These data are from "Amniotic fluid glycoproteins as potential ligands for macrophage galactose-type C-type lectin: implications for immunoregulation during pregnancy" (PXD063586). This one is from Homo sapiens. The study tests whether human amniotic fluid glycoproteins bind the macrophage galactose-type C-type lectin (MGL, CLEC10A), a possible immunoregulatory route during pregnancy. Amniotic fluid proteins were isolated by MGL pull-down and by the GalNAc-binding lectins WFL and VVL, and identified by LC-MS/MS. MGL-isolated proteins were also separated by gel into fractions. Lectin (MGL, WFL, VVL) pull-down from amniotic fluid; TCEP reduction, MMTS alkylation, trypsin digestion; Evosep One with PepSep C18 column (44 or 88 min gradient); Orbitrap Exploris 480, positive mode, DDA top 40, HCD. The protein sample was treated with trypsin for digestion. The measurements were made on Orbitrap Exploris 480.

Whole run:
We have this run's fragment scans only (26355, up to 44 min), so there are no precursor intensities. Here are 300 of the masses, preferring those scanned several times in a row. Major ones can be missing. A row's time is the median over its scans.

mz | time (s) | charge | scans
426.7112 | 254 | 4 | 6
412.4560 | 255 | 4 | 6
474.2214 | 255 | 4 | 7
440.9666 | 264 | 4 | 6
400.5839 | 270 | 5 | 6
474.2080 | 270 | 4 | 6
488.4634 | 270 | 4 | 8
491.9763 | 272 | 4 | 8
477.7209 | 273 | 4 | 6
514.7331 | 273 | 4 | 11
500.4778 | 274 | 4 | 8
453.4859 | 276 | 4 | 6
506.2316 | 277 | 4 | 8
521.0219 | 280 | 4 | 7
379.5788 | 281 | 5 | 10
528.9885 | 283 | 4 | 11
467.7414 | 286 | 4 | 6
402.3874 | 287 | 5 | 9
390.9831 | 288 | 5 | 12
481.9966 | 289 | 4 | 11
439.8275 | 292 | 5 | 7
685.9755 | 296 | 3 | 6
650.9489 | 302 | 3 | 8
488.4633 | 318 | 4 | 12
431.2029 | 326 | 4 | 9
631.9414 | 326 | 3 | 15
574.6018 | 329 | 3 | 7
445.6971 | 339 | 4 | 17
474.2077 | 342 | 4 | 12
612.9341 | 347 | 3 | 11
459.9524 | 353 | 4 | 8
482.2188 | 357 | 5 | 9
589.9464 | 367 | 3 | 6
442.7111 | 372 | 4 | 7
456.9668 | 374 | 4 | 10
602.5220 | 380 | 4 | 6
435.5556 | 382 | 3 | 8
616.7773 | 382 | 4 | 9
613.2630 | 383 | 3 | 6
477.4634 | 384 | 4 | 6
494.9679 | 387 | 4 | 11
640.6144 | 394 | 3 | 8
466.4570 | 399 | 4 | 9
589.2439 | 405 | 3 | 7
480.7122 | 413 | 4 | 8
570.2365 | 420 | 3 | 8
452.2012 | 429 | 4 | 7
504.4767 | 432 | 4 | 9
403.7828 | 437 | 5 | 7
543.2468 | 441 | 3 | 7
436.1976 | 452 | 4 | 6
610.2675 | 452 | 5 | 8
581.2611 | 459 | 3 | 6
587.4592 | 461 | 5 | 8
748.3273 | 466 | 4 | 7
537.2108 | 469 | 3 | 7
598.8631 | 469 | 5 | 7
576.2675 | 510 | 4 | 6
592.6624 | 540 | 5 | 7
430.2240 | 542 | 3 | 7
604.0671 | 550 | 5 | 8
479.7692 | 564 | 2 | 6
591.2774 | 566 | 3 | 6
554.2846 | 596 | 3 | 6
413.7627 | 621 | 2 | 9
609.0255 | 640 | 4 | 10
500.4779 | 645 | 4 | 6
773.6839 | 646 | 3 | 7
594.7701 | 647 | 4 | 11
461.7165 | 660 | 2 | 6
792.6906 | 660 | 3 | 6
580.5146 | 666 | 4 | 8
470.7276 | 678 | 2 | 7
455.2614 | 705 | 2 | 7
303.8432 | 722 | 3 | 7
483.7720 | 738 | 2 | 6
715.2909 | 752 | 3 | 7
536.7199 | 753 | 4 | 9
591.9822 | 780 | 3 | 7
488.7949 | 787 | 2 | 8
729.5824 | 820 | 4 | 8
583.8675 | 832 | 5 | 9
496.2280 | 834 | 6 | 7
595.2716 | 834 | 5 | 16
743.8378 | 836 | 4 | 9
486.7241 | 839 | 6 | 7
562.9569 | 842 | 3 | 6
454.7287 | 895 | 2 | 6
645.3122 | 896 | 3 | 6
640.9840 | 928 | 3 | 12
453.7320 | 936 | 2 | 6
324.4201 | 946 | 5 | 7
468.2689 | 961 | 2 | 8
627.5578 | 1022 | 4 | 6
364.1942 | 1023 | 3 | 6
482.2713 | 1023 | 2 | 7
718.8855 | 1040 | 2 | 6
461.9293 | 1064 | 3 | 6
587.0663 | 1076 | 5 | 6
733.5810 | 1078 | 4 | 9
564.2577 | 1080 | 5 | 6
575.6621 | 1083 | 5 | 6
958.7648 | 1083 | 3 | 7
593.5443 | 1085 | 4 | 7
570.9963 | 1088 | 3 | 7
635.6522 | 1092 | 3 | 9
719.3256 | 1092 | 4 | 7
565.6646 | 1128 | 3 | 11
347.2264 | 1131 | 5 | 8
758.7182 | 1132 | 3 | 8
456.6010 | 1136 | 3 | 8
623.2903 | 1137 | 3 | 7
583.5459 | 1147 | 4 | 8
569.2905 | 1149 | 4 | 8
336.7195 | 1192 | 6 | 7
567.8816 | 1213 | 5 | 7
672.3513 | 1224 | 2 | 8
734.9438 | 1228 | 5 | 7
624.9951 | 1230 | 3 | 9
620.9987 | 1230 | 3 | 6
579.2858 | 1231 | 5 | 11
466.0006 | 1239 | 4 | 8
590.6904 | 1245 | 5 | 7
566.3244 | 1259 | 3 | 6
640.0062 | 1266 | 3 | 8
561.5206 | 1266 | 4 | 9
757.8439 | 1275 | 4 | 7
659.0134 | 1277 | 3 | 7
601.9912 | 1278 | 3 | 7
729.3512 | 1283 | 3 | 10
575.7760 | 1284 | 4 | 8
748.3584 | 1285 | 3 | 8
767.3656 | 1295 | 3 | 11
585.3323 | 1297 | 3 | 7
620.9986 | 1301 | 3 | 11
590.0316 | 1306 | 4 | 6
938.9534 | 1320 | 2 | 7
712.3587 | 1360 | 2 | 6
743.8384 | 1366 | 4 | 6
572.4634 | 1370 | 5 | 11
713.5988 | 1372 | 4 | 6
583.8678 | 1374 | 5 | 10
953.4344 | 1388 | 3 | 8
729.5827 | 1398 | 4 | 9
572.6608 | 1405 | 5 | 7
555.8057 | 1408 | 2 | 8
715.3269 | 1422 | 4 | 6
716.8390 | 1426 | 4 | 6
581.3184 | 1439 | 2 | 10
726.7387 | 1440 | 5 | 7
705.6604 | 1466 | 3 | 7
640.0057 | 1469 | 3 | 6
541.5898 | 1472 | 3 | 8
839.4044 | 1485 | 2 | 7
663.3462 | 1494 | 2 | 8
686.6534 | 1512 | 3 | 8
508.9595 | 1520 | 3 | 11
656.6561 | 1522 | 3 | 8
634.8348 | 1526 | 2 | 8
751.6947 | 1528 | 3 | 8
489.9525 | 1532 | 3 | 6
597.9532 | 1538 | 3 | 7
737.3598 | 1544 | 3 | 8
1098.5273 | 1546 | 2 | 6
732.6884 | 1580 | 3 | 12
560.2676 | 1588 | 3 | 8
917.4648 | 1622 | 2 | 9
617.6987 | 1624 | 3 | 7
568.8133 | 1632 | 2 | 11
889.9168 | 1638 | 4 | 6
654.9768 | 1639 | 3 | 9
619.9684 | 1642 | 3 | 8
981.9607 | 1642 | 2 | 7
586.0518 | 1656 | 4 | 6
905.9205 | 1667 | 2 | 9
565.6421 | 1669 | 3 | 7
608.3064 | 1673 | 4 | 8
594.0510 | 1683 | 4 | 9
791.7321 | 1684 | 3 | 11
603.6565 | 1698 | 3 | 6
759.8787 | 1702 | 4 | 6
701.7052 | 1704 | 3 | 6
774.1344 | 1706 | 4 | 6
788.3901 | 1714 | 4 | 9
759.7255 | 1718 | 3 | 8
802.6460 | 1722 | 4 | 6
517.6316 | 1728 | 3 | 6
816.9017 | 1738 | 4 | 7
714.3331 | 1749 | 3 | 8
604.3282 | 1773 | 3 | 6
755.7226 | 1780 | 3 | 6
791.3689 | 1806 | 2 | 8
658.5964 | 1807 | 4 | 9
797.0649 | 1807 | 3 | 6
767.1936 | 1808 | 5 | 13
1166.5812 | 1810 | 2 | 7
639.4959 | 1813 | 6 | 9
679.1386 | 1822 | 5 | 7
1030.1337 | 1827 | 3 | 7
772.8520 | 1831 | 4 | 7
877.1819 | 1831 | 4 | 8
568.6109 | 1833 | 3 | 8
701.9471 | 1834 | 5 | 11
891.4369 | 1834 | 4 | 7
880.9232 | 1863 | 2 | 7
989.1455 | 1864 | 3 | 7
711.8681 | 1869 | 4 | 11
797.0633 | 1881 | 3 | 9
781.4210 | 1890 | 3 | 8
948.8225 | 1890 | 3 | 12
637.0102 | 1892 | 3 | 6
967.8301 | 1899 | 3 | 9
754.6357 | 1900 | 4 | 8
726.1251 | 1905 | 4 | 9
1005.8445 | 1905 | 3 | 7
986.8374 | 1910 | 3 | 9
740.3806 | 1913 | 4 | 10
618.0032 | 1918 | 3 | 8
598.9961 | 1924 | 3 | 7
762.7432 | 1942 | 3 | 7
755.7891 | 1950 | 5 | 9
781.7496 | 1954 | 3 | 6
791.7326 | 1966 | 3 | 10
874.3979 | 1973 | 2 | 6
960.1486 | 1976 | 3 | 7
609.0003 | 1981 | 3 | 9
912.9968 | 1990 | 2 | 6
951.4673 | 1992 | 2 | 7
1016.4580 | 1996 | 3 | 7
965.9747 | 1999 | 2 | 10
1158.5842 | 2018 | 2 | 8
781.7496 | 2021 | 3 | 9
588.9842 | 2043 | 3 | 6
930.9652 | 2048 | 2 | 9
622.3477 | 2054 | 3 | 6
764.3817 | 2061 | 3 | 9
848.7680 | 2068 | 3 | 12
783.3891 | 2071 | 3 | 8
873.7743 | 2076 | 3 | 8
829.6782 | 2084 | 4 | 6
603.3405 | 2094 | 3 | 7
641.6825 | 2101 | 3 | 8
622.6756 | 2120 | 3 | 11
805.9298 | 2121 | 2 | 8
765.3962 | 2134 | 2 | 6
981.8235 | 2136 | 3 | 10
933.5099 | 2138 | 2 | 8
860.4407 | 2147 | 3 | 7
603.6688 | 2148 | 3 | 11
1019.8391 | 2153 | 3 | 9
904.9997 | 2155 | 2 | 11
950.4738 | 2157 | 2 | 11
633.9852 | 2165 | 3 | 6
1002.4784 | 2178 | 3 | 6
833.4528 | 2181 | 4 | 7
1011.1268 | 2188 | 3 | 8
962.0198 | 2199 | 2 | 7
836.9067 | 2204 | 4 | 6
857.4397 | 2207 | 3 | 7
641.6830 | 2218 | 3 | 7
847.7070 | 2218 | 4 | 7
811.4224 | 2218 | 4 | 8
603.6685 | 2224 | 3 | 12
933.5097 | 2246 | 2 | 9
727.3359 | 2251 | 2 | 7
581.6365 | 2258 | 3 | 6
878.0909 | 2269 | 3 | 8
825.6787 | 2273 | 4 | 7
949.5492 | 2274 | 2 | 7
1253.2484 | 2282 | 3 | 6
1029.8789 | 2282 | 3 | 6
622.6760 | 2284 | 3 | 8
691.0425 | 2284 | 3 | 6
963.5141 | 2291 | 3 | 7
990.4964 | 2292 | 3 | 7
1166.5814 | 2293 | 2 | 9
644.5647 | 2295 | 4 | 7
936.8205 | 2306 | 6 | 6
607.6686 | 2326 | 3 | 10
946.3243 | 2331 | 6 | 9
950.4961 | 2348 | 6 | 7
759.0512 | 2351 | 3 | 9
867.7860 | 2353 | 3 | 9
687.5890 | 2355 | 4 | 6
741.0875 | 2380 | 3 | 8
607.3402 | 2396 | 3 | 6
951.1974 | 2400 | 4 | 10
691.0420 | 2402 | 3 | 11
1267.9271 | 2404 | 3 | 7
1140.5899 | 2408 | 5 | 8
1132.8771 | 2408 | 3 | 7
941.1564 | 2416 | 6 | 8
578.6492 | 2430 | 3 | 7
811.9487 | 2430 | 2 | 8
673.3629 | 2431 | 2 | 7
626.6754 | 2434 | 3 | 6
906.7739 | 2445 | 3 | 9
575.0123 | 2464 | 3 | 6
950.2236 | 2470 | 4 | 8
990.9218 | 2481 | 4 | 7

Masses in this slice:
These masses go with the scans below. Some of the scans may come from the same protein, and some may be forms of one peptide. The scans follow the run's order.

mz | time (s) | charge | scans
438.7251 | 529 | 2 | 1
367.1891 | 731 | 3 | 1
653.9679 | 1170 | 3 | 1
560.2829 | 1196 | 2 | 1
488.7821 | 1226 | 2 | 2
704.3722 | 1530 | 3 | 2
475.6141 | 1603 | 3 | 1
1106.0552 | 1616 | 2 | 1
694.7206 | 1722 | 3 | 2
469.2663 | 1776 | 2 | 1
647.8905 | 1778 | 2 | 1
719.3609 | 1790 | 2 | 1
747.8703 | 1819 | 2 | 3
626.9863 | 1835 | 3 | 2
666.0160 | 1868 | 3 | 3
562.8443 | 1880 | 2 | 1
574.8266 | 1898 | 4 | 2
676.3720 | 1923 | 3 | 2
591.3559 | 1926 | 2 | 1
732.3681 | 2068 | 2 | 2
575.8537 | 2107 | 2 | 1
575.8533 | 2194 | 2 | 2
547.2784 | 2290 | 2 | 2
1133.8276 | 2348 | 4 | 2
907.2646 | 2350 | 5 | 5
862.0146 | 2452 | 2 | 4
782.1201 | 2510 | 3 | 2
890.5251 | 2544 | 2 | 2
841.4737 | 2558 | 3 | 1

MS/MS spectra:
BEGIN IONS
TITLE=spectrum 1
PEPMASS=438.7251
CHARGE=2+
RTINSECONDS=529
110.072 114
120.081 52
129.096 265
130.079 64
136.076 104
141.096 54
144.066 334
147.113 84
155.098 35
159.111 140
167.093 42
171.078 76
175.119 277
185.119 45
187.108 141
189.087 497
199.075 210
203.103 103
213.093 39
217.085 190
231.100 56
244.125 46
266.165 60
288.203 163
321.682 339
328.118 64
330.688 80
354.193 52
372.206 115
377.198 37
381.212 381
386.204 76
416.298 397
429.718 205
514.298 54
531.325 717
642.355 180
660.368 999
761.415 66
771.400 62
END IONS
Leading candidate: DTEDKLR (99%)
Peak assignments: y_1 at 175.12, a_2 at 189.09, internal-TE-CO at 203.10, b_2 at 217.09, internal-TE at 231.10, y_4^2+ at 266.17, y_2 at 288.20, y_5-H2O^2+ at 321.68, y_5^2+ at 330.69, y_6-H2O^2+ at 372.21, y_6^2+ at 381.21, y_3 at 416.30, precursor-H2O^2+ at 429.72, y_4-NH3 at 514.30, y_4 at 531.33, y_5-H2O at 642.36, y_5 at 660.37, y_6 at 761.42

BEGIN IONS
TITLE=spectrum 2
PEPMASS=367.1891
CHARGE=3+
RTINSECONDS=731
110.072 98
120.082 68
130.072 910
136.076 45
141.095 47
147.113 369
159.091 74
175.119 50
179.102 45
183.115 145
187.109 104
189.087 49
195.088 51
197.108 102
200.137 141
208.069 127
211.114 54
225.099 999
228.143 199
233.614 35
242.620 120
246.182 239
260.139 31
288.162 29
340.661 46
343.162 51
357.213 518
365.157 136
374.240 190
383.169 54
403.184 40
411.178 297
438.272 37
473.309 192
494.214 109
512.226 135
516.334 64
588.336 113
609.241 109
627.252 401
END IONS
Leading candidate: SHWTDVQVK (99%)
Peak assignments: imm(H) at 110.07, y_1 at 147.11, imm(W) at 159.09, b_2 at 225.10, y_2 at 246.18, internal-DVQ at 343.16, y_3-NH3 at 357.21, y_3 at 374.24, b_3 at 411.18, y_4 at 473.31, b_4-H2O at 494.21, b_4 at 512.23, y_5 at 588.34, b_5-H2O at 609.24, b_5 at 627.25

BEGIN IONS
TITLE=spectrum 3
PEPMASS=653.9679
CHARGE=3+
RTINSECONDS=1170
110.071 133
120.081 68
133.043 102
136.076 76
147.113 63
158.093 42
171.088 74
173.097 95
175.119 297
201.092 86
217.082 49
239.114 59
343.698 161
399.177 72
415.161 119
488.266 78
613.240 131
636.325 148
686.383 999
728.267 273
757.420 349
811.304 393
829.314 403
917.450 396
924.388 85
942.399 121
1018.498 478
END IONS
Leading candidate: HTDC[+57.0215]VDTITC[+57.0215]APTEAIR (99%)
Peak assignments: imm(H) at 110.07, imm(C(cam)) at 133.04, y_1-NH3 at 158.09, y_1 at 175.12, internal-TD at 217.08, b_2 at 239.11, y_6^2+ at 343.70, b_7^2+ at 415.16, b_5 at 613.24, y_6 at 686.38, b_6 at 728.27, y_7 at 757.42, b_7-H2O at 811.30, b_7 at 829.31, y_8 at 917.45, b_8-H2O at 924.39, b_8 at 942.40, y_9 at 1018.50

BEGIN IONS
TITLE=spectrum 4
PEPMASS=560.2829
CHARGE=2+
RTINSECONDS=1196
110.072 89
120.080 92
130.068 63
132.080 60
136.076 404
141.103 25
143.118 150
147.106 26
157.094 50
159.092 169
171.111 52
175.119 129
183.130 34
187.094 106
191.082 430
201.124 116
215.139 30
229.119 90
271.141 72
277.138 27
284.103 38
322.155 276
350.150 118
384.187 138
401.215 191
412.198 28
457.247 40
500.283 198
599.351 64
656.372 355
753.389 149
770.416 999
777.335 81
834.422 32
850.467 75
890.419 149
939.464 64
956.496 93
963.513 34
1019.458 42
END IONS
Leading candidate: YWNGVVPER (99%)
Peak assignments: imm(Y) at 136.08, imm(W) at 159.09, y_1 at 175.12, internal-NGV at 271.14, a_2 at 322.16, b_2 at 350.15, y_3-NH3 at 384.19, y_3 at 401.22, y_4 at 500.28, y_5 at 599.35, y_6 at 656.37, y_7-NH3 at 753.39, y_7 at 770.42, y_8-NH3 at 939.46, y_8 at 956.50

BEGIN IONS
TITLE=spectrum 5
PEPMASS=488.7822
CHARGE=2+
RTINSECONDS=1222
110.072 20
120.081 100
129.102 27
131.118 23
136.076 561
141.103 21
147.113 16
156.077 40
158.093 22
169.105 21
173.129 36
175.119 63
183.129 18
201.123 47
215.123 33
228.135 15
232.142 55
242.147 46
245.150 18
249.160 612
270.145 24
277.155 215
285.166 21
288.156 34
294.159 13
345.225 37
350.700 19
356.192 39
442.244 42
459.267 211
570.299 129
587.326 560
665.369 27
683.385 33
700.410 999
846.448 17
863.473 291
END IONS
Leading candidate: LYIQNLGR (99%)
Peak assignments: imm(Y) at 136.08, y_1-NH3 at 158.09, y_1 at 175.12, internal-NL at 228.14, y_2 at 232.14, a_2 at 249.16, b_2 at 277.16, y_3 at 345.23, internal-IQN at 356.19, y_4-NH3 at 442.24, y_4 at 459.27, y_5-NH3 at 570.30, y_5 at 587.33, y_6-NH3 at 683.39, y_6 at 700.41, y_7-NH3 at 846.45, y_7 at 863.47

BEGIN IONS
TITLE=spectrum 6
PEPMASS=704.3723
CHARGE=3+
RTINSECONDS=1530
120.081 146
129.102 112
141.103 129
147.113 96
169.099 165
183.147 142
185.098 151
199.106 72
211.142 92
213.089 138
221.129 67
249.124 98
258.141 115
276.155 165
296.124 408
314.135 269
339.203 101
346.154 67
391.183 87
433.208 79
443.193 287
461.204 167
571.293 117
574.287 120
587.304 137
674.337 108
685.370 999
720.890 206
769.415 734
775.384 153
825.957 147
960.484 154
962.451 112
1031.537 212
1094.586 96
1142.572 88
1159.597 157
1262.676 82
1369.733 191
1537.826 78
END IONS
Leading candidate: DPTFIPAPIQAK[+57.0215]TSPVDEK (75%)
Peak assignments: imm(F) at 120.08, y_1-H2O at 129.10, internal-PA-CO at 141.10, y_1 at 147.11, internal-PA at 169.10, b_2 at 213.09, internal-TF-CO at 221.13, internal-TF at 249.12, y_2 at 276.16, b_3-H2O at 296.12, b_3 at 314.14, internal-PIQ at 339.20, y_3 at 391.18, a_4 at 433.21, b_4-H2O at 443.19, b_4 at 461.20, y_10-H2O^2+ at 571.29, b_5 at 574.29, y_5 at 587.30, y_6 at 674.34, y_12^2+ at 685.37, y_13^2+ at 720.89, y_14^2+ at 769.42, y_7 at 775.38, y_15^2+ at 825.96, y_9 at 1031.54, y_10-NH3 at 1142.57, y_10 at 1159.60, y_12 at 1369.73, y_14 at 1537.83

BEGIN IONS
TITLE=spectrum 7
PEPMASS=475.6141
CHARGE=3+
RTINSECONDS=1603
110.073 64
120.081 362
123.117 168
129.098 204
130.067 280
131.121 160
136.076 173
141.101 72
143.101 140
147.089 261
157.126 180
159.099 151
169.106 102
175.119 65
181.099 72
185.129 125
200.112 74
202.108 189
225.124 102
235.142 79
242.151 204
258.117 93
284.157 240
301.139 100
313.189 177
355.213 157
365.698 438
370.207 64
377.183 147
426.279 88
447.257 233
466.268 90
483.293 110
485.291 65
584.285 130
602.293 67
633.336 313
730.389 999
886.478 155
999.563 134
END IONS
Leading candidate: LQAILGVPWK[+57.0215]DK (40%); alternatively LQAILGVPWKDK[+57.0215] (25%); alternatively LQAILGVPWKD[+57.0215]K (5%)
Peak assignments for the first candidate: internal-AI at 185.13, b_2-NH3 at 225.12, b_2 at 242.15, b_3 at 313.19, y_5^2+ at 365.70, y_3 at 447.26, internal-PWK[+57.0215]D at 584.29, y_4 at 633.34, y_5 at 730.39, y_7 at 886.48, y_8 at 999.56

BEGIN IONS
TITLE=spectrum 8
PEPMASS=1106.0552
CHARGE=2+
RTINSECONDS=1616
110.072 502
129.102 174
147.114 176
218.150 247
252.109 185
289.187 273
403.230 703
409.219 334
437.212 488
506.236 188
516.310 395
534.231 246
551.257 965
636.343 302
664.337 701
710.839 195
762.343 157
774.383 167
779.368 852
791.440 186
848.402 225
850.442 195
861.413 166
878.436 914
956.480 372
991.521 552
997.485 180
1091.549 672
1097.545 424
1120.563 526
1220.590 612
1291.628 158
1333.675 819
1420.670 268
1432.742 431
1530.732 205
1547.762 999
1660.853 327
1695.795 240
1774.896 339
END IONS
Leading candidate: LGEHNIDVLEGNEQFINAAK (99%)
Peak assignments: imm(H) at 110.07, y_1-H2O at 129.10, y_1 at 147.11, y_2 at 218.15, internal-HN at 252.11, y_3 at 289.19, y_4 at 403.23, a_4 at 409.22, b_4 at 437.21, y_5 at 516.31, b_5-NH3 at 534.23, b_5 at 551.26, a_6 at 636.34, b_6 at 664.34, b_13^2+ at 710.84, b_7-NH3 at 762.34, y_14^2+ at 774.38, b_7 at 779.37, y_7 at 791.44, b_15^2+ at 848.40, a_8 at 850.44, b_8-NH3 at 861.41, b_8 at 878.44, y_17^2+ at 956.48, b_9 at 991.52, b_18^2+ at 997.49, y_10 at 1091.55, precursor-NH3^2+ at 1097.55, b_10 at 1120.56, y_11 at 1220.59, b_12 at 1291.63, y_12 at 1333.68, b_13 at 1420.67, y_13 at 1432.74, y_14 at 1547.76, y_15 at 1660.85, b_15 at 1695.80, y_16 at 1774.90

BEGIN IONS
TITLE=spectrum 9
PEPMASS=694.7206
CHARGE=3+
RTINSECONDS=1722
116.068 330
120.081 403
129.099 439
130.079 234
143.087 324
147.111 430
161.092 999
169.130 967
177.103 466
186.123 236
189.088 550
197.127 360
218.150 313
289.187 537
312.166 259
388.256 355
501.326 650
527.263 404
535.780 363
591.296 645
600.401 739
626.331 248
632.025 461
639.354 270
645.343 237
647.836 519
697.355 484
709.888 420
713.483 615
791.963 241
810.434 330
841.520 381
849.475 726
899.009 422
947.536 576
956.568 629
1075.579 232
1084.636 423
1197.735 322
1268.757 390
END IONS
Leading candidate: TSPVDEK[+57.0215]ALQDQLVLVAAK (55%); alternatively TSPVDE[+57.0215]KALQDQLVLVAAK (15%)
Peak assignments for the first candidate: y_1 at 147.11, a_2 at 161.09, b_2 at 189.09, internal-PV at 197.13, y_2 at 218.15, y_3 at 289.19, y_4 at 388.26, y_17^3+ at 632.03, internal-PVDEK[+57.0215]A at 697.36, y_14^2+ at 791.96, y_15^2+ at 849.48, y_16^2+ at 899.01, y_17^2+ at 947.54, y_10 at 1084.64, y_12 at 1268.76

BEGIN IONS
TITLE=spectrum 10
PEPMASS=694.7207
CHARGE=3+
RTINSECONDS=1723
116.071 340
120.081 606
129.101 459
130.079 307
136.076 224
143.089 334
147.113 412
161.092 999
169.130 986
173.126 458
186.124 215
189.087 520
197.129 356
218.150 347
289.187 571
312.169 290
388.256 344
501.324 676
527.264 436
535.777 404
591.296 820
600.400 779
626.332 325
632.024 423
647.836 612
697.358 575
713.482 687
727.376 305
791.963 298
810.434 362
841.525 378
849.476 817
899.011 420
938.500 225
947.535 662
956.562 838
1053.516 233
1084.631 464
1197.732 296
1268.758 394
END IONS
Leading candidate: TSPVDEK[+57.0215]ALQDQLVLVAAK (55%); alternatively TSPVDE[+57.0215]KALQDQLVLVAAK (15%)
Peak assignments for the first candidate: y_1-H2O at 129.10, y_1 at 147.11, a_2 at 161.09, b_2 at 189.09, internal-PV at 197.13, y_2 at 218.15, y_3 at 289.19, y_4 at 388.26, y_17^3+ at 632.02, y_14^2+ at 791.96, y_15^2+ at 849.48, y_16^2+ at 899.01, y_17^2+ at 947.54, y_10 at 1084.63, y_11 at 1197.73, y_12 at 1268.76

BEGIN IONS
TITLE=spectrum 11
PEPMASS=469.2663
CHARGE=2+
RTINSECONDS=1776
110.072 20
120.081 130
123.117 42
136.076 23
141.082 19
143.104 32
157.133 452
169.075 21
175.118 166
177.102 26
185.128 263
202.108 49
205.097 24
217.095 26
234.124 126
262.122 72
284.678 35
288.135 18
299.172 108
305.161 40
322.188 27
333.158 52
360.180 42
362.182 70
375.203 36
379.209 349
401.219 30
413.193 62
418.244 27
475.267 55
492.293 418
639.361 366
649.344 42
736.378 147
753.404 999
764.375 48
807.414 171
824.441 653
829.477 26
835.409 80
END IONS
Leading candidate: LANFLGFR (99%)
Peak assignments: imm(F) at 120.08, a_2 at 157.13, y_1 at 175.12, internal-GF-CO at 177.10, b_2 at 185.13, internal-GF at 205.10, b_3 at 299.17, y_2-NH3 at 305.16, y_2 at 322.19, internal-ANF at 333.16, y_3-NH3 at 362.18, internal-NFL at 375.20, y_3 at 379.21, y_4-NH3 at 475.27, y_4 at 492.29, y_5 at 639.36, y_6-NH3 at 736.38, y_6 at 753.40, y_7-NH3 at 807.41, y_7 at 824.44

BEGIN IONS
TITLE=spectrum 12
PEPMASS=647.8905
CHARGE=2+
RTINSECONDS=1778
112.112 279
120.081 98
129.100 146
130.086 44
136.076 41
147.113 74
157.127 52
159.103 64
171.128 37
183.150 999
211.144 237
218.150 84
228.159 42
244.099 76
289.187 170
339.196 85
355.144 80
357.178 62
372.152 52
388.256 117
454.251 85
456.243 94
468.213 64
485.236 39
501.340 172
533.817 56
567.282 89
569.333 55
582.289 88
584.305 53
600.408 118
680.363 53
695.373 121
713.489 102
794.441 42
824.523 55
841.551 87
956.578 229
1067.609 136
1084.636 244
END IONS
Leading candidate: [+26.0157]-ALQDQLVLVAAK (85%)
Peak assignments: y_1-NH3 at 130.09, y_1 at 147.11, a_2 at 183.15, b_2 at 211.14, y_2 at 218.15, y_3 at 289.19, internal-LQD at 357.18, internal-QDQ at 372.15, y_4 at 388.26, internal-DQLV at 456.24, internal-LQDQ at 485.24, y_5 at 501.34, y_10-H2O^2+ at 533.82, b_5 at 582.29, y_6 at 600.41, b_6 at 695.37, y_7 at 713.49, b_7 at 794.44, y_8-NH3 at 824.52, y_8 at 841.55, y_9 at 956.58, y_10-NH3 at 1067.61, y_10 at 1084.64

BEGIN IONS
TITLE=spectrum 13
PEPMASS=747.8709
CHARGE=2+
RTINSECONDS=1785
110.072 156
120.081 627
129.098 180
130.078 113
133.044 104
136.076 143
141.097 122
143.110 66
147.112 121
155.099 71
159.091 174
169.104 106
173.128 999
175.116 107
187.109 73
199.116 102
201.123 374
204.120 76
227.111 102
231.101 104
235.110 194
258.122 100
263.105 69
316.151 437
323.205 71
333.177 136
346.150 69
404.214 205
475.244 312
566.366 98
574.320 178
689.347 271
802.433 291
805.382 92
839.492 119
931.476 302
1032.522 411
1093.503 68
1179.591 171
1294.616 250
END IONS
Leading candidate: SLDFTELDVAAE[+57.0215]K (80%); alternatively SLDFTELDVAAEK[+57.0215] (5%)
Peak assignments for the first candidate: imm(F) at 120.08, y_1 at 147.11, a_2 at 173.13, b_2 at 201.12, internal-DF-CO at 235.11, internal-DF at 263.11, b_3 at 316.15, y_2 at 333.18, y_3 at 404.21, y_5 at 574.32, y_6 at 689.35, y_7 at 802.43, y_8 at 931.48, y_9 at 1032.52, y_10 at 1179.59, y_11 at 1294.62

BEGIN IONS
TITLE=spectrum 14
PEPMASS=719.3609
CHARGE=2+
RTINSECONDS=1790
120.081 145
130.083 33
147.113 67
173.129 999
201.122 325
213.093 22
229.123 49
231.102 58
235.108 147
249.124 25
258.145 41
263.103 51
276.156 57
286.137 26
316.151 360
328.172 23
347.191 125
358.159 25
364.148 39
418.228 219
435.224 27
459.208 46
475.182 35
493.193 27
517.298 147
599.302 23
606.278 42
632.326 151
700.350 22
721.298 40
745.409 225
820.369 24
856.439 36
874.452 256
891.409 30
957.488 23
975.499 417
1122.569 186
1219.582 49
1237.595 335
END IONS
Leading candidate: SLDFTELDVAAEK (99%)
Peak assignments: imm(F) at 120.08, y_1 at 147.11, a_2 at 173.13, b_2 at 201.12, internal-DF-CO at 235.11, internal-FT at 249.12, y_2-H2O at 258.15, internal-DF at 263.10, y_2 at 276.16, internal-DVA at 286.14, b_3 at 316.15, y_3 at 347.19, internal-ELD at 358.16, internal-DFT at 364.15, y_4 at 418.23, internal-TELD at 459.21, internal-DFTE at 493.19, y_5 at 517.30, y_6 at 632.33, y_7 at 745.41, y_8-H2O at 856.44, y_8 at 874.45, y_9-H2O at 957.49, y_9 at 975.50, y_10 at 1122.57, y_11-H2O at 1219.58, y_11 at 1237.60

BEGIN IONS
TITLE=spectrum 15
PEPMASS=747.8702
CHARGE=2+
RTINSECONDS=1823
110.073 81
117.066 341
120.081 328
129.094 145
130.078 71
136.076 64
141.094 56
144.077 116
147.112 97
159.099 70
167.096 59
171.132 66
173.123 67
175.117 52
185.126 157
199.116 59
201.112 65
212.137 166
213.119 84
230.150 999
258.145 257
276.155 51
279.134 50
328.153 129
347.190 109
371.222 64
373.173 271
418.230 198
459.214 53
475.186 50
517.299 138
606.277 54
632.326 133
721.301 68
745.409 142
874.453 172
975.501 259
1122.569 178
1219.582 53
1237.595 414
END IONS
Relative to scan 14, this peptide measures about 57.02 Da heavier. Shared peaks include that scan's y_4, y_5, y_6, y_7, y_8, y_9, y_10 and y_11. Shifted by that mass: that scan's b_2 to 258.15, b_3 to 373.17.
Leading candidate: [+57.0215]-SLDFTELDVAAEK (55%)
Peak assignments: a_1 at 117.07, imm(F) at 120.08, y_1 at 147.11, a_2 at 230.15, b_2 at 258.15, y_2 at 276.16, y_3 at 347.19, b_3 at 373.17, y_4 at 418.23, y_5 at 517.30, y_6 at 632.33, y_7 at 745.41, y_8 at 874.45, y_9 at 975.50, y_10 at 1122.57, b_11 at 1219.58, y_11 at 1237.60

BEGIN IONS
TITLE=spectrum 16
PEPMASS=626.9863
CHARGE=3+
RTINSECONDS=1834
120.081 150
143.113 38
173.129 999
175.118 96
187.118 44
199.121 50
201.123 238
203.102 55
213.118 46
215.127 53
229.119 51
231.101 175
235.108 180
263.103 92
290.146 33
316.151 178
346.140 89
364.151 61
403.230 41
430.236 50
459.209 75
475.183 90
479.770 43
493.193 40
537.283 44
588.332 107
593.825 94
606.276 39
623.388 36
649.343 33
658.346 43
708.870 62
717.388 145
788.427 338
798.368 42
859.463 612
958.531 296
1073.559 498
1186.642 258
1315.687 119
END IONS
Relative to scan 14, the neutral mass is about 441.23 Da heavier. Recurring here: that scan's b_2 and b_3. Shifted by that mass: that scan's y_2 to 717.39 (y_5 here), y_3 to 788.43 (y_6 here), y_4 to 859.46 (y_7 here), y_5 to 958.53 (y_8 here), y_6 to 1073.56 (y_9 here).
Leading candidate: SLDFTELDVAAEK[+57.0215]IDR (60%); alternatively SLDFTELDVAAE[+57.0215]KIDR (15%)
Peak assignments for the first candidate: imm(F) at 120.08, a_2 at 173.13, y_1 at 175.12, b_2 at 201.12, internal-LD at 229.12, internal-DF-CO at 235.11, internal-DF at 263.10, y_2 at 290.15, b_3 at 316.15, internal-DFT-H2O at 346.14, internal-DFT at 364.15, y_3 at 403.23, y_7^2+ at 430.24, internal-TELD at 459.21, y_8^2+ at 479.77, internal-DFTE at 493.19, y_9^2+ at 537.28, y_10^2+ at 593.83, y_11-H2O^2+ at 649.34, y_11^2+ at 658.35, y_12^2+ at 708.87, y_5 at 717.39, y_6 at 788.43, y_7 at 859.46, y_8 at 958.53, y_9 at 1073.56, y_10 at 1186.64, y_11 at 1315.69

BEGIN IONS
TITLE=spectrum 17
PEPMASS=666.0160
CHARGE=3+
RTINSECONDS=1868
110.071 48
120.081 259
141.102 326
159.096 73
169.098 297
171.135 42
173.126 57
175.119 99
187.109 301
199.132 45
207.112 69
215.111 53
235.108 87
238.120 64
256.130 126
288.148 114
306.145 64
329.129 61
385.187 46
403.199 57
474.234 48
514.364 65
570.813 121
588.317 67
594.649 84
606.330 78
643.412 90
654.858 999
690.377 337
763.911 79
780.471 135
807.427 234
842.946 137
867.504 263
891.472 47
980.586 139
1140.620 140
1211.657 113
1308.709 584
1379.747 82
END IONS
Leading candidate: DVPASFAPAC[+57.0215]LSHEIIIR (99%)
Peak assignments: imm(H) at 110.07, imm(F) at 120.08, internal-PA-CO at 141.10, internal-PA at 169.10, y_1 at 175.12, a_2 at 187.11, internal-SF-CO at 207.11, internal-SF at 235.11, internal-PAS-H2O at 238.12, internal-PAS at 256.13, internal-ASF at 306.15, internal-PAC[+57.0215] at 329.13, internal-PASF at 403.20, internal-PASFA at 474.23, y_9^2+ at 570.81, y_16^3+ at 594.65, y_10^2+ at 606.33, y_5 at 643.41, y_11^2+ at 654.86, y_12^2+ at 690.38, y_13^2+ at 763.91, y_6 at 780.47, y_14^2+ at 807.43, y_15^2+ at 842.95, y_7 at 867.50, y_16^2+ at 891.47, y_8 at 980.59, y_9 at 1140.62, y_10 at 1211.66, y_11 at 1308.71, y_12 at 1379.75

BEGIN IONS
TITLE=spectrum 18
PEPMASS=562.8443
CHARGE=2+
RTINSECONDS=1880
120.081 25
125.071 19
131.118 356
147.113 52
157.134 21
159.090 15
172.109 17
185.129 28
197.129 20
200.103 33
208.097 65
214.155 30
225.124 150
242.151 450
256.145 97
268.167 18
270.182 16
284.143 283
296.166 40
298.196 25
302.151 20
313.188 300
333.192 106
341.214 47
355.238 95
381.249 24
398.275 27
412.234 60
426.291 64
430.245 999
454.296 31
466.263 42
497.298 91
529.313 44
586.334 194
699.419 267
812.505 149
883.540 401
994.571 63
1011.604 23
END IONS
Leading candidate: LQAILGVPWK (99%)
Peak assignments: y_1 at 147.11, internal-AI-CO at 157.13, imm(W) at 159.09, internal-QA-CO at 172.11, internal-AI at 185.13, internal-VP at 197.13, internal-QA at 200.10, a_2 at 214.16, b_2-NH3 at 225.12, b_2 at 242.15, internal-LGV at 270.18, b_3 at 313.19, y_2 at 333.19, y_3-H2O at 412.23, y_3 at 430.25, y_4 at 529.31, y_5 at 586.33, y_6 at 699.42, y_7 at 812.51, y_8 at 883.54, y_9-NH3 at 994.57, y_9 at 1011.60

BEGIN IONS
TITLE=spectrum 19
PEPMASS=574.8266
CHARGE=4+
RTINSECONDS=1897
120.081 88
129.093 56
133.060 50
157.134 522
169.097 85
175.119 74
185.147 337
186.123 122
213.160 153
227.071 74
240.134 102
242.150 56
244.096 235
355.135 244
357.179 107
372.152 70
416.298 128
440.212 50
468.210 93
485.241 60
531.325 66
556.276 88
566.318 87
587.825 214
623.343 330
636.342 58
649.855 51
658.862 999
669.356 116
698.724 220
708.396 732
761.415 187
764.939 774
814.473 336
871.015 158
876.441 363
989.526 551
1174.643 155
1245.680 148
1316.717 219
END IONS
Against scan 1, this peptide measures about 1419.84 Da heavier. Recurring here: scan 1's y_1, y_3, y_4 and y_6.
Leading candidate: ALQDQLVLVAAK[+57.0215]LDTEDKLR (90%)
Peak assignments: a_2 at 157.13, y_1 at 175.12, internal-LV at 213.16, internal-LQ at 242.15, internal-LQD at 357.18, internal-QDQ at 372.15, y_3 at 416.30, y_4 at 531.33, b_5 at 556.28, y_9^2+ at 587.83, y_10^2+ at 623.34, y_11-H2O^2+ at 649.86, y_11^2+ at 658.86, b_6 at 669.36, y_12^2+ at 708.40, y_6 at 761.42, y_13^2+ at 764.94, y_14^2+ at 814.47, y_15^2+ at 871.02, y_7 at 876.44, y_8 at 989.53, y_9 at 1174.64, y_10 at 1245.68, y_11 at 1316.72

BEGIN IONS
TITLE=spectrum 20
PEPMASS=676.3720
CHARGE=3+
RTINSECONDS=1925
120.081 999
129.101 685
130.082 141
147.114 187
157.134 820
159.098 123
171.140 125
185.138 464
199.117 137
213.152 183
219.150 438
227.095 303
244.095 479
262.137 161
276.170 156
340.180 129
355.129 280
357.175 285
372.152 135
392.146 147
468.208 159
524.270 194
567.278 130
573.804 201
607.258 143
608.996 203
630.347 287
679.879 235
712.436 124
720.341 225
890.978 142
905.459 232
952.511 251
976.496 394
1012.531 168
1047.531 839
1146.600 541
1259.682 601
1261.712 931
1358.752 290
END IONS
Relative to scan 19, this peptide measures about 269.18 Da lighter. Moved by the same mass: that scan's y_3 to 147.11 (y_1 here), y_4 to 262.14 (y_2 here), y_7 to 607.26 (y_5 here), y_8 to 720.34 (y_6 here), y_9 to 905.46 (y_7 here).
Leading candidate: ALQDQLVLVAAK[+57.0215]LDTEDK (90%)
Peak assignments: y_1-H2O at 129.10, y_1 at 147.11, a_2 at 157.13, internal-QD at 244.10, y_2 at 262.14, internal-LQD at 357.18, internal-QDQ at 372.15, y_9^2+ at 524.27, y_10^2+ at 573.80, y_5 at 607.26, y_11^2+ at 630.35, y_12^2+ at 679.88, y_6 at 720.34, y_7 at 905.46, y_8 at 976.50, y_9 at 1047.53, y_10 at 1146.60, y_11 at 1259.68, y_12 at 1358.75

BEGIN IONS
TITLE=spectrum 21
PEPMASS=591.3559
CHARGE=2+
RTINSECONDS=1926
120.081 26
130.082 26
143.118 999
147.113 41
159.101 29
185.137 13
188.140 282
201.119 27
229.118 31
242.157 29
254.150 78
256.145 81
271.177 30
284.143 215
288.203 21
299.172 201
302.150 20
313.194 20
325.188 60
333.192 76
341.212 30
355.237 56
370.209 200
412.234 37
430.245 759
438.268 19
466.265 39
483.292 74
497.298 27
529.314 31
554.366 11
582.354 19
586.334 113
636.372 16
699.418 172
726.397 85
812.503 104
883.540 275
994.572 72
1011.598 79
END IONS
Relative to scan 18, the neutral mass is about 57.02 Da heavier. Shared peaks include that scan's y_2, y_3, y_4, y_5, y_6, y_7, y_8 and y_9. Shifted by that mass: scan 18's b_2 to 299.17, b_3 to 370.21.
Leading candidate: [+57.0215]-LQAILGVPWK (90%)
Peak assignments: a_1 at 143.12, y_1 at 147.11, internal-GVP at 254.15, a_2 at 271.18, b_2 at 299.17, y_2 at 333.19, internal-AILG at 355.24, b_3 at 370.21, y_3-H2O at 412.23, y_3 at 430.25, b_4-NH3 at 466.27, b_4 at 483.29, y_4 at 529.31, precursor-H2O^2+ at 582.35, y_5 at 586.33, b_6-NH3 at 636.37, y_6 at 699.42, y_7 at 812.50, y_8 at 883.54, y_9-NH3 at 994.57, y_9 at 1011.60

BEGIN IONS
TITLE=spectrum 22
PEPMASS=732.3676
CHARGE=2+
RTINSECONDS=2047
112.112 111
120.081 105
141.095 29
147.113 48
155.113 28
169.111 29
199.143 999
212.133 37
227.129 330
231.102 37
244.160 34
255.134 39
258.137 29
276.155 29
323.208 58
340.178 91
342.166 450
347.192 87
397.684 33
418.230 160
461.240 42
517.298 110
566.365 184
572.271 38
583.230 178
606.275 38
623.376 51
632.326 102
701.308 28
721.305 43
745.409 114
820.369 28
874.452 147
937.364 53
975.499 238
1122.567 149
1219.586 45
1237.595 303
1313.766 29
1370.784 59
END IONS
Relative to scan 14, this peptide measures about 26.01 Da heavier. The peaks in common include scan 14's y_4, y_5, y_6, y_7, y_8, y_9, y_10 and y_11. Shifted by that mass: scan 14's b_3 to 342.17.
Leading candidate: [+26.0157]-SLDFTELDVAAEK (85%)
Peak assignments: imm(F) at 120.08, y_1 at 147.11, a_2 at 199.14, y_2 at 276.16, b_3 at 342.17, y_3 at 347.19, y_4 at 418.23, y_5 at 517.30, b_5-H2O at 572.27, y_6 at 632.33, b_6-H2O at 701.31, y_7 at 745.41, y_8 at 874.45, y_9 at 975.50, y_10 at 1122.57, y_11-H2O at 1219.59, y_11 at 1237.60

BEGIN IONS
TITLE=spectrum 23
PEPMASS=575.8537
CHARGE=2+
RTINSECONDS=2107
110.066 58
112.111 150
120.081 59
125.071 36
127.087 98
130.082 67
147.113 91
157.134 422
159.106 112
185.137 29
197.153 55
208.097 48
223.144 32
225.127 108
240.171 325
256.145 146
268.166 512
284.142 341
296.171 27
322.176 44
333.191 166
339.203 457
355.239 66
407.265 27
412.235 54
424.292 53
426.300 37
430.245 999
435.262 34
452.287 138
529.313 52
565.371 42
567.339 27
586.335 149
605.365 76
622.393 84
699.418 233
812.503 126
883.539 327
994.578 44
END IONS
Against scan 18, this peptide measures about 26.02 Da heavier. Recurring here: scan 18's y_1, y_2, y_3, y_4, y_5, y_6, y_7 and y_8. Shifted by that mass: that scan's b_2 to 268.17, b_3 to 339.20.
Leading candidate: [+26.0157]-LQAILGVPWK (90%)
Peak assignments: a_1 at 112.11, y_1 at 147.11, a_2 at 240.17, internal-PW-CO at 256.15, b_2 at 268.17, internal-PW at 284.14, b_3-NH3 at 322.18, y_2 at 333.19, b_3 at 339.20, y_3-H2O at 412.24, a_4 at 424.29, y_3 at 430.25, b_4-NH3 at 435.26, b_4 at 452.29, y_4 at 529.31, b_5 at 565.37, precursor-NH3^2+ at 567.34, y_5 at 586.34, b_6-NH3 at 605.37, b_6 at 622.39, y_6 at 699.42, y_7 at 812.50, y_8 at 883.54, y_9-NH3 at 994.58

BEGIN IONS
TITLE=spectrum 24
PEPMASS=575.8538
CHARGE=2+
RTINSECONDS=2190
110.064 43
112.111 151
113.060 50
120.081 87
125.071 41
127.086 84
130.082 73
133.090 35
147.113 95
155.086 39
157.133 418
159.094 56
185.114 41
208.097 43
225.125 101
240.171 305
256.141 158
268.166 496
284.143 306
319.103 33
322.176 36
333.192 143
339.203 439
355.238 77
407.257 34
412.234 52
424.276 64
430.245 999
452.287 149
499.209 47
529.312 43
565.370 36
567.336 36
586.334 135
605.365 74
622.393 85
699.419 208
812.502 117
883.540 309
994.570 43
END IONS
Same precursor as scan 23. Shared peaks include that scan's y_1, y_2, y_3, y_4, y_5, y_6, y_7 and y_8.
Leading candidate: [+26.0157]-LQAILGVPWK (90%)
Peak assignments: a_1 at 112.11, y_1 at 147.11, imm(W) at 159.09, a_2 at 240.17, b_2 at 268.17, b_3-NH3 at 322.18, y_2 at 333.19, b_3 at 339.20, y_3-H2O at 412.23, y_3 at 430.25, b_4 at 452.29, y_4 at 529.31, b_5 at 565.37, precursor-NH3^2+ at 567.34, y_5 at 586.33, b_6-NH3 at 605.37, b_6 at 622.39, y_6 at 699.42, y_7 at 812.50, y_8 at 883.54, y_9-NH3 at 994.57

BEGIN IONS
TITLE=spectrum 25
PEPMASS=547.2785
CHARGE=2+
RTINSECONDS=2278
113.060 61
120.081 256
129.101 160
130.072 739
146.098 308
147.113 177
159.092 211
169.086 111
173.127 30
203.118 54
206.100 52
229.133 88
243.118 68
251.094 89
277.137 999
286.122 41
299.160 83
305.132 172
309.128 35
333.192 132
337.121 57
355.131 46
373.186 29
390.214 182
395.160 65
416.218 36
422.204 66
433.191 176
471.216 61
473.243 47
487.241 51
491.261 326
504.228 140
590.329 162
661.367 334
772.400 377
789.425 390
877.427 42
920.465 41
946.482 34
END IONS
Leading candidate: [+26.0157]-FMQAVTGWK (90%)
Peak assignments: imm(F) at 120.08, y_1-H2O at 129.10, a_1 at 146.10, y_1 at 147.11, imm(W) at 159.09, a_2 at 277.14, b_2 at 305.13, y_2 at 333.19, y_3-NH3 at 373.19, y_3 at 390.21, b_3 at 433.19, y_4 at 491.26, b_4 at 504.23, y_5 at 590.33, y_6 at 661.37, y_7-NH3 at 772.40, y_7 at 789.43, y_8 at 920.47

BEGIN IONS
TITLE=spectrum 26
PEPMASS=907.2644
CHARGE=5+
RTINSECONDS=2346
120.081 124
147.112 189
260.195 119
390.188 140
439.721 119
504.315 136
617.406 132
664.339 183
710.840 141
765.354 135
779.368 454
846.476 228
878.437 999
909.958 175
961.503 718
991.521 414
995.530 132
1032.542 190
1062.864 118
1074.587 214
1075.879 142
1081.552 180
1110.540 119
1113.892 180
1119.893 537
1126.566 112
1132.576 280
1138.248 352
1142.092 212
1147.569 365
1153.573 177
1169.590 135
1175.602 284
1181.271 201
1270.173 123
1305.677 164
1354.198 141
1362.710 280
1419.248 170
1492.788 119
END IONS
Compared with scan 8, this peptide measures about 2321.19 Da heavier. Shared peaks include that scan's b_6, b_7, b_8, b_9, b_13^2+ and y_1.
Leading candidate: LGEHNIDVLEGNEQFINAAK[+57.0215]IITHPNFNGNTLDNDIMLIK (60%); alternatively LGEHNIDVLEGNEQFINAAKIITH[+57.0215]PNFNGNTLDNDIMLIK (10%)
Peak assignments for the first candidate: imm(F) at 120.08, y_1 at 147.11, y_2 at 260.20, b_7^2+ at 390.19, b_8^2+ at 439.72, y_5 at 617.41, b_6 at 664.34, b_13^2+ at 710.84, b_7 at 779.37, y_7 at 846.48, b_8 at 878.44, y_16^2+ at 909.96, y_8 at 961.50, b_9 at 991.52, y_26^3+ at 995.53, b_28^3+ at 1062.86, y_9 at 1074.59, b_30^3+ at 1119.89, y_30^3+ at 1138.25, y_20^2+ at 1142.09, b_31^3+ at 1153.57, y_31^3+ at 1181.27, y_22^2+ at 1270.17, y_23^2+ at 1305.68, y_24-NH3^2+ at 1354.20, y_24^2+ at 1362.71, y_25^2+ at 1419.25, y_26^2+ at 1492.79

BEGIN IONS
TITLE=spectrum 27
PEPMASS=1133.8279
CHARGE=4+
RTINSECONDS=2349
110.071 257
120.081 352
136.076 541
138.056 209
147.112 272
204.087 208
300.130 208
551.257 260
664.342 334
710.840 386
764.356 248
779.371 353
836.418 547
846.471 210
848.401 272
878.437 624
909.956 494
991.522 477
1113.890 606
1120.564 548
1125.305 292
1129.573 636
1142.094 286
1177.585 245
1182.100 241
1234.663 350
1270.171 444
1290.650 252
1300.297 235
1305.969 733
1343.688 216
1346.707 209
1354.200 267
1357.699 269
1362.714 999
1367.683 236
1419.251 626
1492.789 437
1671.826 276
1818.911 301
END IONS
Compared with scan 8, the neutral mass is about 2321.19 Da heavier. Shared peaks include that scan's b_6, b_7, b_8, b_9, b_10, b_13^2+, b_15^2+ and y_1.
Leading candidate: LGEHNIDVLEGNEQFINAAK[+57.0215]IITHPNFNGNTLDNDIMLIK (85%)
Peak assignments: imm(H) at 110.07, imm(F) at 120.08, y_1 at 147.11, b_5 at 551.26, b_6 at 664.34, b_13^2+ at 710.84, b_7 at 779.37, y_7 at 846.47, b_15^2+ at 848.40, b_8 at 878.44, y_16^2+ at 909.96, b_9 at 991.52, b_10 at 1120.56, precursor-NH3^4+ at 1129.57, y_20^2+ at 1142.09, b_11 at 1177.59, b_21^2+ at 1182.10, y_21^2+ at 1234.66, y_22^2+ at 1270.17, b_35^3+ at 1305.97, y_12 at 1346.71, y_24-NH3^2+ at 1354.20, b_24^2+ at 1357.70, y_24^2+ at 1362.71, y_25^2+ at 1419.25, y_26^2+ at 1492.79, y_16 at 1818.91

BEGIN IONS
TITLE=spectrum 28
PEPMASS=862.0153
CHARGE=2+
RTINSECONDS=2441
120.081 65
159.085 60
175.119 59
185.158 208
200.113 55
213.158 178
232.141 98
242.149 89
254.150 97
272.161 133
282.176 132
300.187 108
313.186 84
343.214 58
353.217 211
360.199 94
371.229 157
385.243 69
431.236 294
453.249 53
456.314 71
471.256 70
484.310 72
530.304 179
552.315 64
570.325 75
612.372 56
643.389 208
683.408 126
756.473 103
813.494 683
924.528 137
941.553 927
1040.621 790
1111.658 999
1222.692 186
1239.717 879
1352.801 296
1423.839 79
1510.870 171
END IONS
Leading candidate: VLSALQAVQGLLVAQGR (99%)
Peak assignments: y_1 at 175.12, b_2 at 213.16, y_2 at 232.14, internal-LQ at 242.15, internal-LSA-H2O at 254.15, internal-LSA at 272.16, internal-ALQ at 313.19, b_4-H2O at 353.22, y_3 at 360.20, b_4 at 371.23, internal-LSAL at 385.24, y_4 at 431.24, b_5 at 484.31, y_5 at 530.30, b_6 at 612.37, y_6 at 643.39, b_7 at 683.41, y_7 at 756.47, y_8 at 813.49, y_9-NH3 at 924.53, y_9 at 941.55, y_10 at 1040.62, y_11 at 1111.66, y_12-NH3 at 1222.69, y_12 at 1239.72, y_13 at 1352.80, y_14 at 1423.84, y_15 at 1510.87

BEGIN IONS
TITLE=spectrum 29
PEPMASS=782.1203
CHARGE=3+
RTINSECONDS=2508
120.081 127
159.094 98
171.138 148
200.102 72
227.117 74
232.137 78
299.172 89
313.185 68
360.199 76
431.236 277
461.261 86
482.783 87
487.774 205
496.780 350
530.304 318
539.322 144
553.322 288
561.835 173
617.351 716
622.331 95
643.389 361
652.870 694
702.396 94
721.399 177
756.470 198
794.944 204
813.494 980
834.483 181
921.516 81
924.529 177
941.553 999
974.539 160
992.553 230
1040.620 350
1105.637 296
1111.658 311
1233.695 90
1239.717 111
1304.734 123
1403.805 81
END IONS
Leading candidate: [+57.0215]-LDAHKVLSALQAVQGLLVAQGR (35%); alternatively LDAHK[+57.0215]VLSALQAVQGLLVAQGR (15%); alternatively LDAH[+57.0215]KVLSALQAVQGLLVAQGR (15%)
Peak assignments for the first candidate: internal-QA at 200.10, y_2 at 232.14, internal-QAV at 299.17, internal-ALQ at 313.19, y_3 at 360.20, y_4 at 431.24, b_8^2+ at 461.26, b_9-H2O^2+ at 487.77, b_9^2+ at 496.78, y_5 at 530.30, b_10^2+ at 553.32, b_11^2+ at 617.35, b_5 at 622.33, y_6 at 643.39, b_12^2+ at 652.87, b_6 at 721.40, y_7 at 756.47, b_15^2+ at 794.94, y_8 at 813.49, b_7 at 834.48, b_8 at 921.52, y_9-NH3 at 924.53, y_9 at 941.55, b_9-H2O at 974.54, b_9 at 992.55, y_10 at 1040.62, b_10 at 1105.64, y_11 at 1111.66, b_11 at 1233.70, y_12 at 1239.72, b_12 at 1304.73, b_13 at 1403.81

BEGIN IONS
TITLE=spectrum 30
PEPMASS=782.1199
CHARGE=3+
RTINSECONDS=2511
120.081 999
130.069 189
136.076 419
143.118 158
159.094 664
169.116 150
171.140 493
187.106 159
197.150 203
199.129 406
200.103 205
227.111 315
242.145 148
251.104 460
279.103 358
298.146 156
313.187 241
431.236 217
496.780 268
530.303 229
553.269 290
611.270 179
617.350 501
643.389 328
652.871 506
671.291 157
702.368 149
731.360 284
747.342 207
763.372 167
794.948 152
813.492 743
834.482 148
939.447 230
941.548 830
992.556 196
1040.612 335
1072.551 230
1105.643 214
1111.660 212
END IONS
Leading candidate: LDAHK[+57.0215]VLSALQAVQGLLVAQGR (30%); alternatively LDAH[+57.0215]KVLSALQAVQGLLVAQGR (30%); alternatively LD[+57.0215]AHKVLSALQAVQGLLVAQGR (5%); alternatively [+57.0215]-LDAHKVLSALQAVQGLLVAQGR (5%)
Peak assignments for the first candidate: internal-ALQ at 313.19, y_4 at 431.24, b_9^2+ at 496.78, y_5 at 530.30, b_11^2+ at 617.35, y_6 at 643.39, b_12^2+ at 652.87, b_15^2+ at 794.95, y_8 at 813.49, b_7 at 834.48, y_9 at 941.55, b_9 at 992.56, y_10 at 1040.61, b_10 at 1105.64, y_11 at 1111.66

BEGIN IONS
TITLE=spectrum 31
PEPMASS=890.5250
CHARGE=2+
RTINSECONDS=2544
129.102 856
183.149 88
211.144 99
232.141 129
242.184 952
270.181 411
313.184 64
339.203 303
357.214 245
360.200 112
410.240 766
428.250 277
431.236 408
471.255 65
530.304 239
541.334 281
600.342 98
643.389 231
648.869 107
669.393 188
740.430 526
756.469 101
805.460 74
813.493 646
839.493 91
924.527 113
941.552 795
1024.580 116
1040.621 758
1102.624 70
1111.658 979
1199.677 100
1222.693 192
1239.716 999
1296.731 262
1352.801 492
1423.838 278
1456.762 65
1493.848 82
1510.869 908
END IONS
Relative to scan 28, the neutral mass is about 57.02 Da heavier. Recurring here: that scan's y_8, y_9, y_10, y_11, y_12, y_13, y_14 and y_15. Moved by the same mass: scan 28's b_2 to 270.18, b_4 to 428.25, b_5 to 541.33, b_6 to 669.39, b_7 to 740.43.
Leading candidate: [+57.0215]-VLSALQAVQGLLVAQGR (55%)
Peak assignments: a_1 at 129.10, y_2 at 232.14, a_2 at 242.18, b_2 at 270.18, b_3-H2O at 339.20, b_3 at 357.21, y_3 at 360.20, b_4-H2O at 410.24, b_4 at 428.25, y_4 at 431.24, y_5 at 530.30, b_5 at 541.33, y_6 at 643.39, b_6 at 669.39, b_7 at 740.43, y_7 at 756.47, y_8 at 813.49, b_8 at 839.49, y_9-NH3 at 924.53, y_9 at 941.55, b_10 at 1024.58, y_10 at 1040.62, y_11 at 1111.66, y_12-NH3 at 1222.69, y_12 at 1239.72, y_13 at 1352.80, y_14 at 1423.84, y_15-NH3 at 1493.85, y_15 at 1510.87

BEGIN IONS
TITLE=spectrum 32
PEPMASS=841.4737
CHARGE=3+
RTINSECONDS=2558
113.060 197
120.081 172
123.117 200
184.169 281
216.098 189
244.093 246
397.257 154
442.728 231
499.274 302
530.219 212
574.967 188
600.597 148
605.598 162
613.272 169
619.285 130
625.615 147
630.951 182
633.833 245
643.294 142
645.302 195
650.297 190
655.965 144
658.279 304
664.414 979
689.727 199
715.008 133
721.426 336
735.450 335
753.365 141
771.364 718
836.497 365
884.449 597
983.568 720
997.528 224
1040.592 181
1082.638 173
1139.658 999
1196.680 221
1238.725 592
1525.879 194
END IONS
Leading candidate: [+57.0215]-ADSQAQLLLSTVVGVFTAPGLHLK (70%)
Peak assignments: imm(F) at 120.08, a_2 at 216.10, b_2 at 244.09, y_3 at 397.26, b_5 at 530.22, b_6 at 658.28, y_6 at 664.41, y_7 at 735.45, b_7 at 771.36, y_8 at 836.50, b_8 at 884.45, y_9 at 983.57, b_9 at 997.53, y_10 at 1082.64, y_11 at 1139.66, y_12 at 1238.73, y_15 at 1525.88

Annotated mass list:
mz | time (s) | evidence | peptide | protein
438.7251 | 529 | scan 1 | DTEDKLR | AGT (or a close relative)
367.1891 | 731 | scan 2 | SHWTDVQVK | NOTUM
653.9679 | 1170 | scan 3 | HTDC[+57.0215]VDTITC[+57.0215]APTEAIR | NOTUM
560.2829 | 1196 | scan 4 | YWNGVVPER | NOTUM
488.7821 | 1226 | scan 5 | LYIQNLGR | NOTUM
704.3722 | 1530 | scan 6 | DPTFIPAPIQAK[+57.0215]TSPVDEK (uncertain) | AGT, if the peptide is right
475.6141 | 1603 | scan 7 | LQAILGVPWK[+57.0215]DK (only a guess) | AGT, if the peptide is right
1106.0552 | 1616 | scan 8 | LGEHNIDVLEGNEQFINAAK | Trypsin (P00761) of Sus scrofa, a contaminant
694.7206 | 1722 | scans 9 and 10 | TSPVDEK[+57.0215]ALQDQLVLVAAK (uncertain) | AGT, if the peptide is right
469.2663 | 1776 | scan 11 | LANFLGFR | AGT
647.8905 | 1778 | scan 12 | [+26.0157]-ALQDQLVLVAAK | AGT
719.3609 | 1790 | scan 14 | SLDFTELDVAAEK | AGT
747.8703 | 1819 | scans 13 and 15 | SLDFTELDVAAE[+57.0215]K (site uncertain) | AGT
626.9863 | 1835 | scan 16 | SLDFTELDVAAEK[+57.0215]IDR (uncertain) | AGT, if the peptide is right
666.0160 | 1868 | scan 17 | DVPASFAPAC[+57.0215]LSHEIIIR | NOTUM
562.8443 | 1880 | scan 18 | LQAILGVPWK | AGT
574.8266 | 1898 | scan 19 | ALQDQLVLVAAK[+57.0215]LDTEDKLR | AGT
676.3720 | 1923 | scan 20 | ALQDQLVLVAAK[+57.0215]LDTEDK | AGT
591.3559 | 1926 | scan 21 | [+57.0215]-LQAILGVPWK | AGT
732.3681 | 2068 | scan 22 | [+26.0157]-SLDFTELDVAAEK | AGT
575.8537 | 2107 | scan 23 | [+26.0157]-LQAILGVPWK | AGT
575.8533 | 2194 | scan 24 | [+26.0157]-LQAILGVPWK | AGT
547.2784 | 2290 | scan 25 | [+26.0157]-FMQAVTGWK | AGT
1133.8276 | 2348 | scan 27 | LGEHNIDVLEGNEQFINAAK[+57.0215]IITHPNFNGNTLDNDIMLIK | Trypsin (P00761) of Sus scrofa, a contaminant
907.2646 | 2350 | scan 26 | LGEHNIDVLEGNEQFINAAK[+57.0215]IITHPNFNGNTLDNDIMLIK (uncertain) | Trypsin (P00761) of Sus scrofa, a contaminant, if the peptide is right
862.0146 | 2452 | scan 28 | VLSALQAVQGLLVAQGR | AGT
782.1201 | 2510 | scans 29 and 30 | [+57.0215]-LDAHKVLSALQAVQGLLVAQGR (only a guess) | AGT, if the peptide is right
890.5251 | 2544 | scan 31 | [+57.0215]-VLSALQAVQGLLVAQGR (uncertain) | AGT, if the peptide is right
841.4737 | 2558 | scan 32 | [+57.0215]-ADSQAQLLLSTVVGVFTAPGLHLK (uncertain) | AGT, if the peptide is right

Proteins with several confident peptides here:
- Scans 1, 11, 12, 13, 14, 18, 19, 20, 21, 22, 23, 24, 25 and 28: 9 peptides of Angiotensinogen (AGT, P01019). These scans cover residues 74-93, 100-107, 149-158, 171-187, 229-241 and 245-253 of its 476 residues. 1 of the peptides could also come from a close relative. Scans 6, 7, 9, 10, 15, 16, 29, 30, 31 and 32 may belong here too.
- Scans 2, 3, 4, 5 and 17: 5 peptides of Palmitoleoyl-protein carboxylesterase NOTUM (NOTUM, Q6P988). These scans cover residues 276-292, 297-305, 362-369 and 377-403 of its 496 residues.
- Scans 8 and 27: 2 peptides of Trypsin (P00761, Sus scrofa), a common contaminant. These scans cover residues 58-97 of its 231 residues. Scan 26 may belong here too.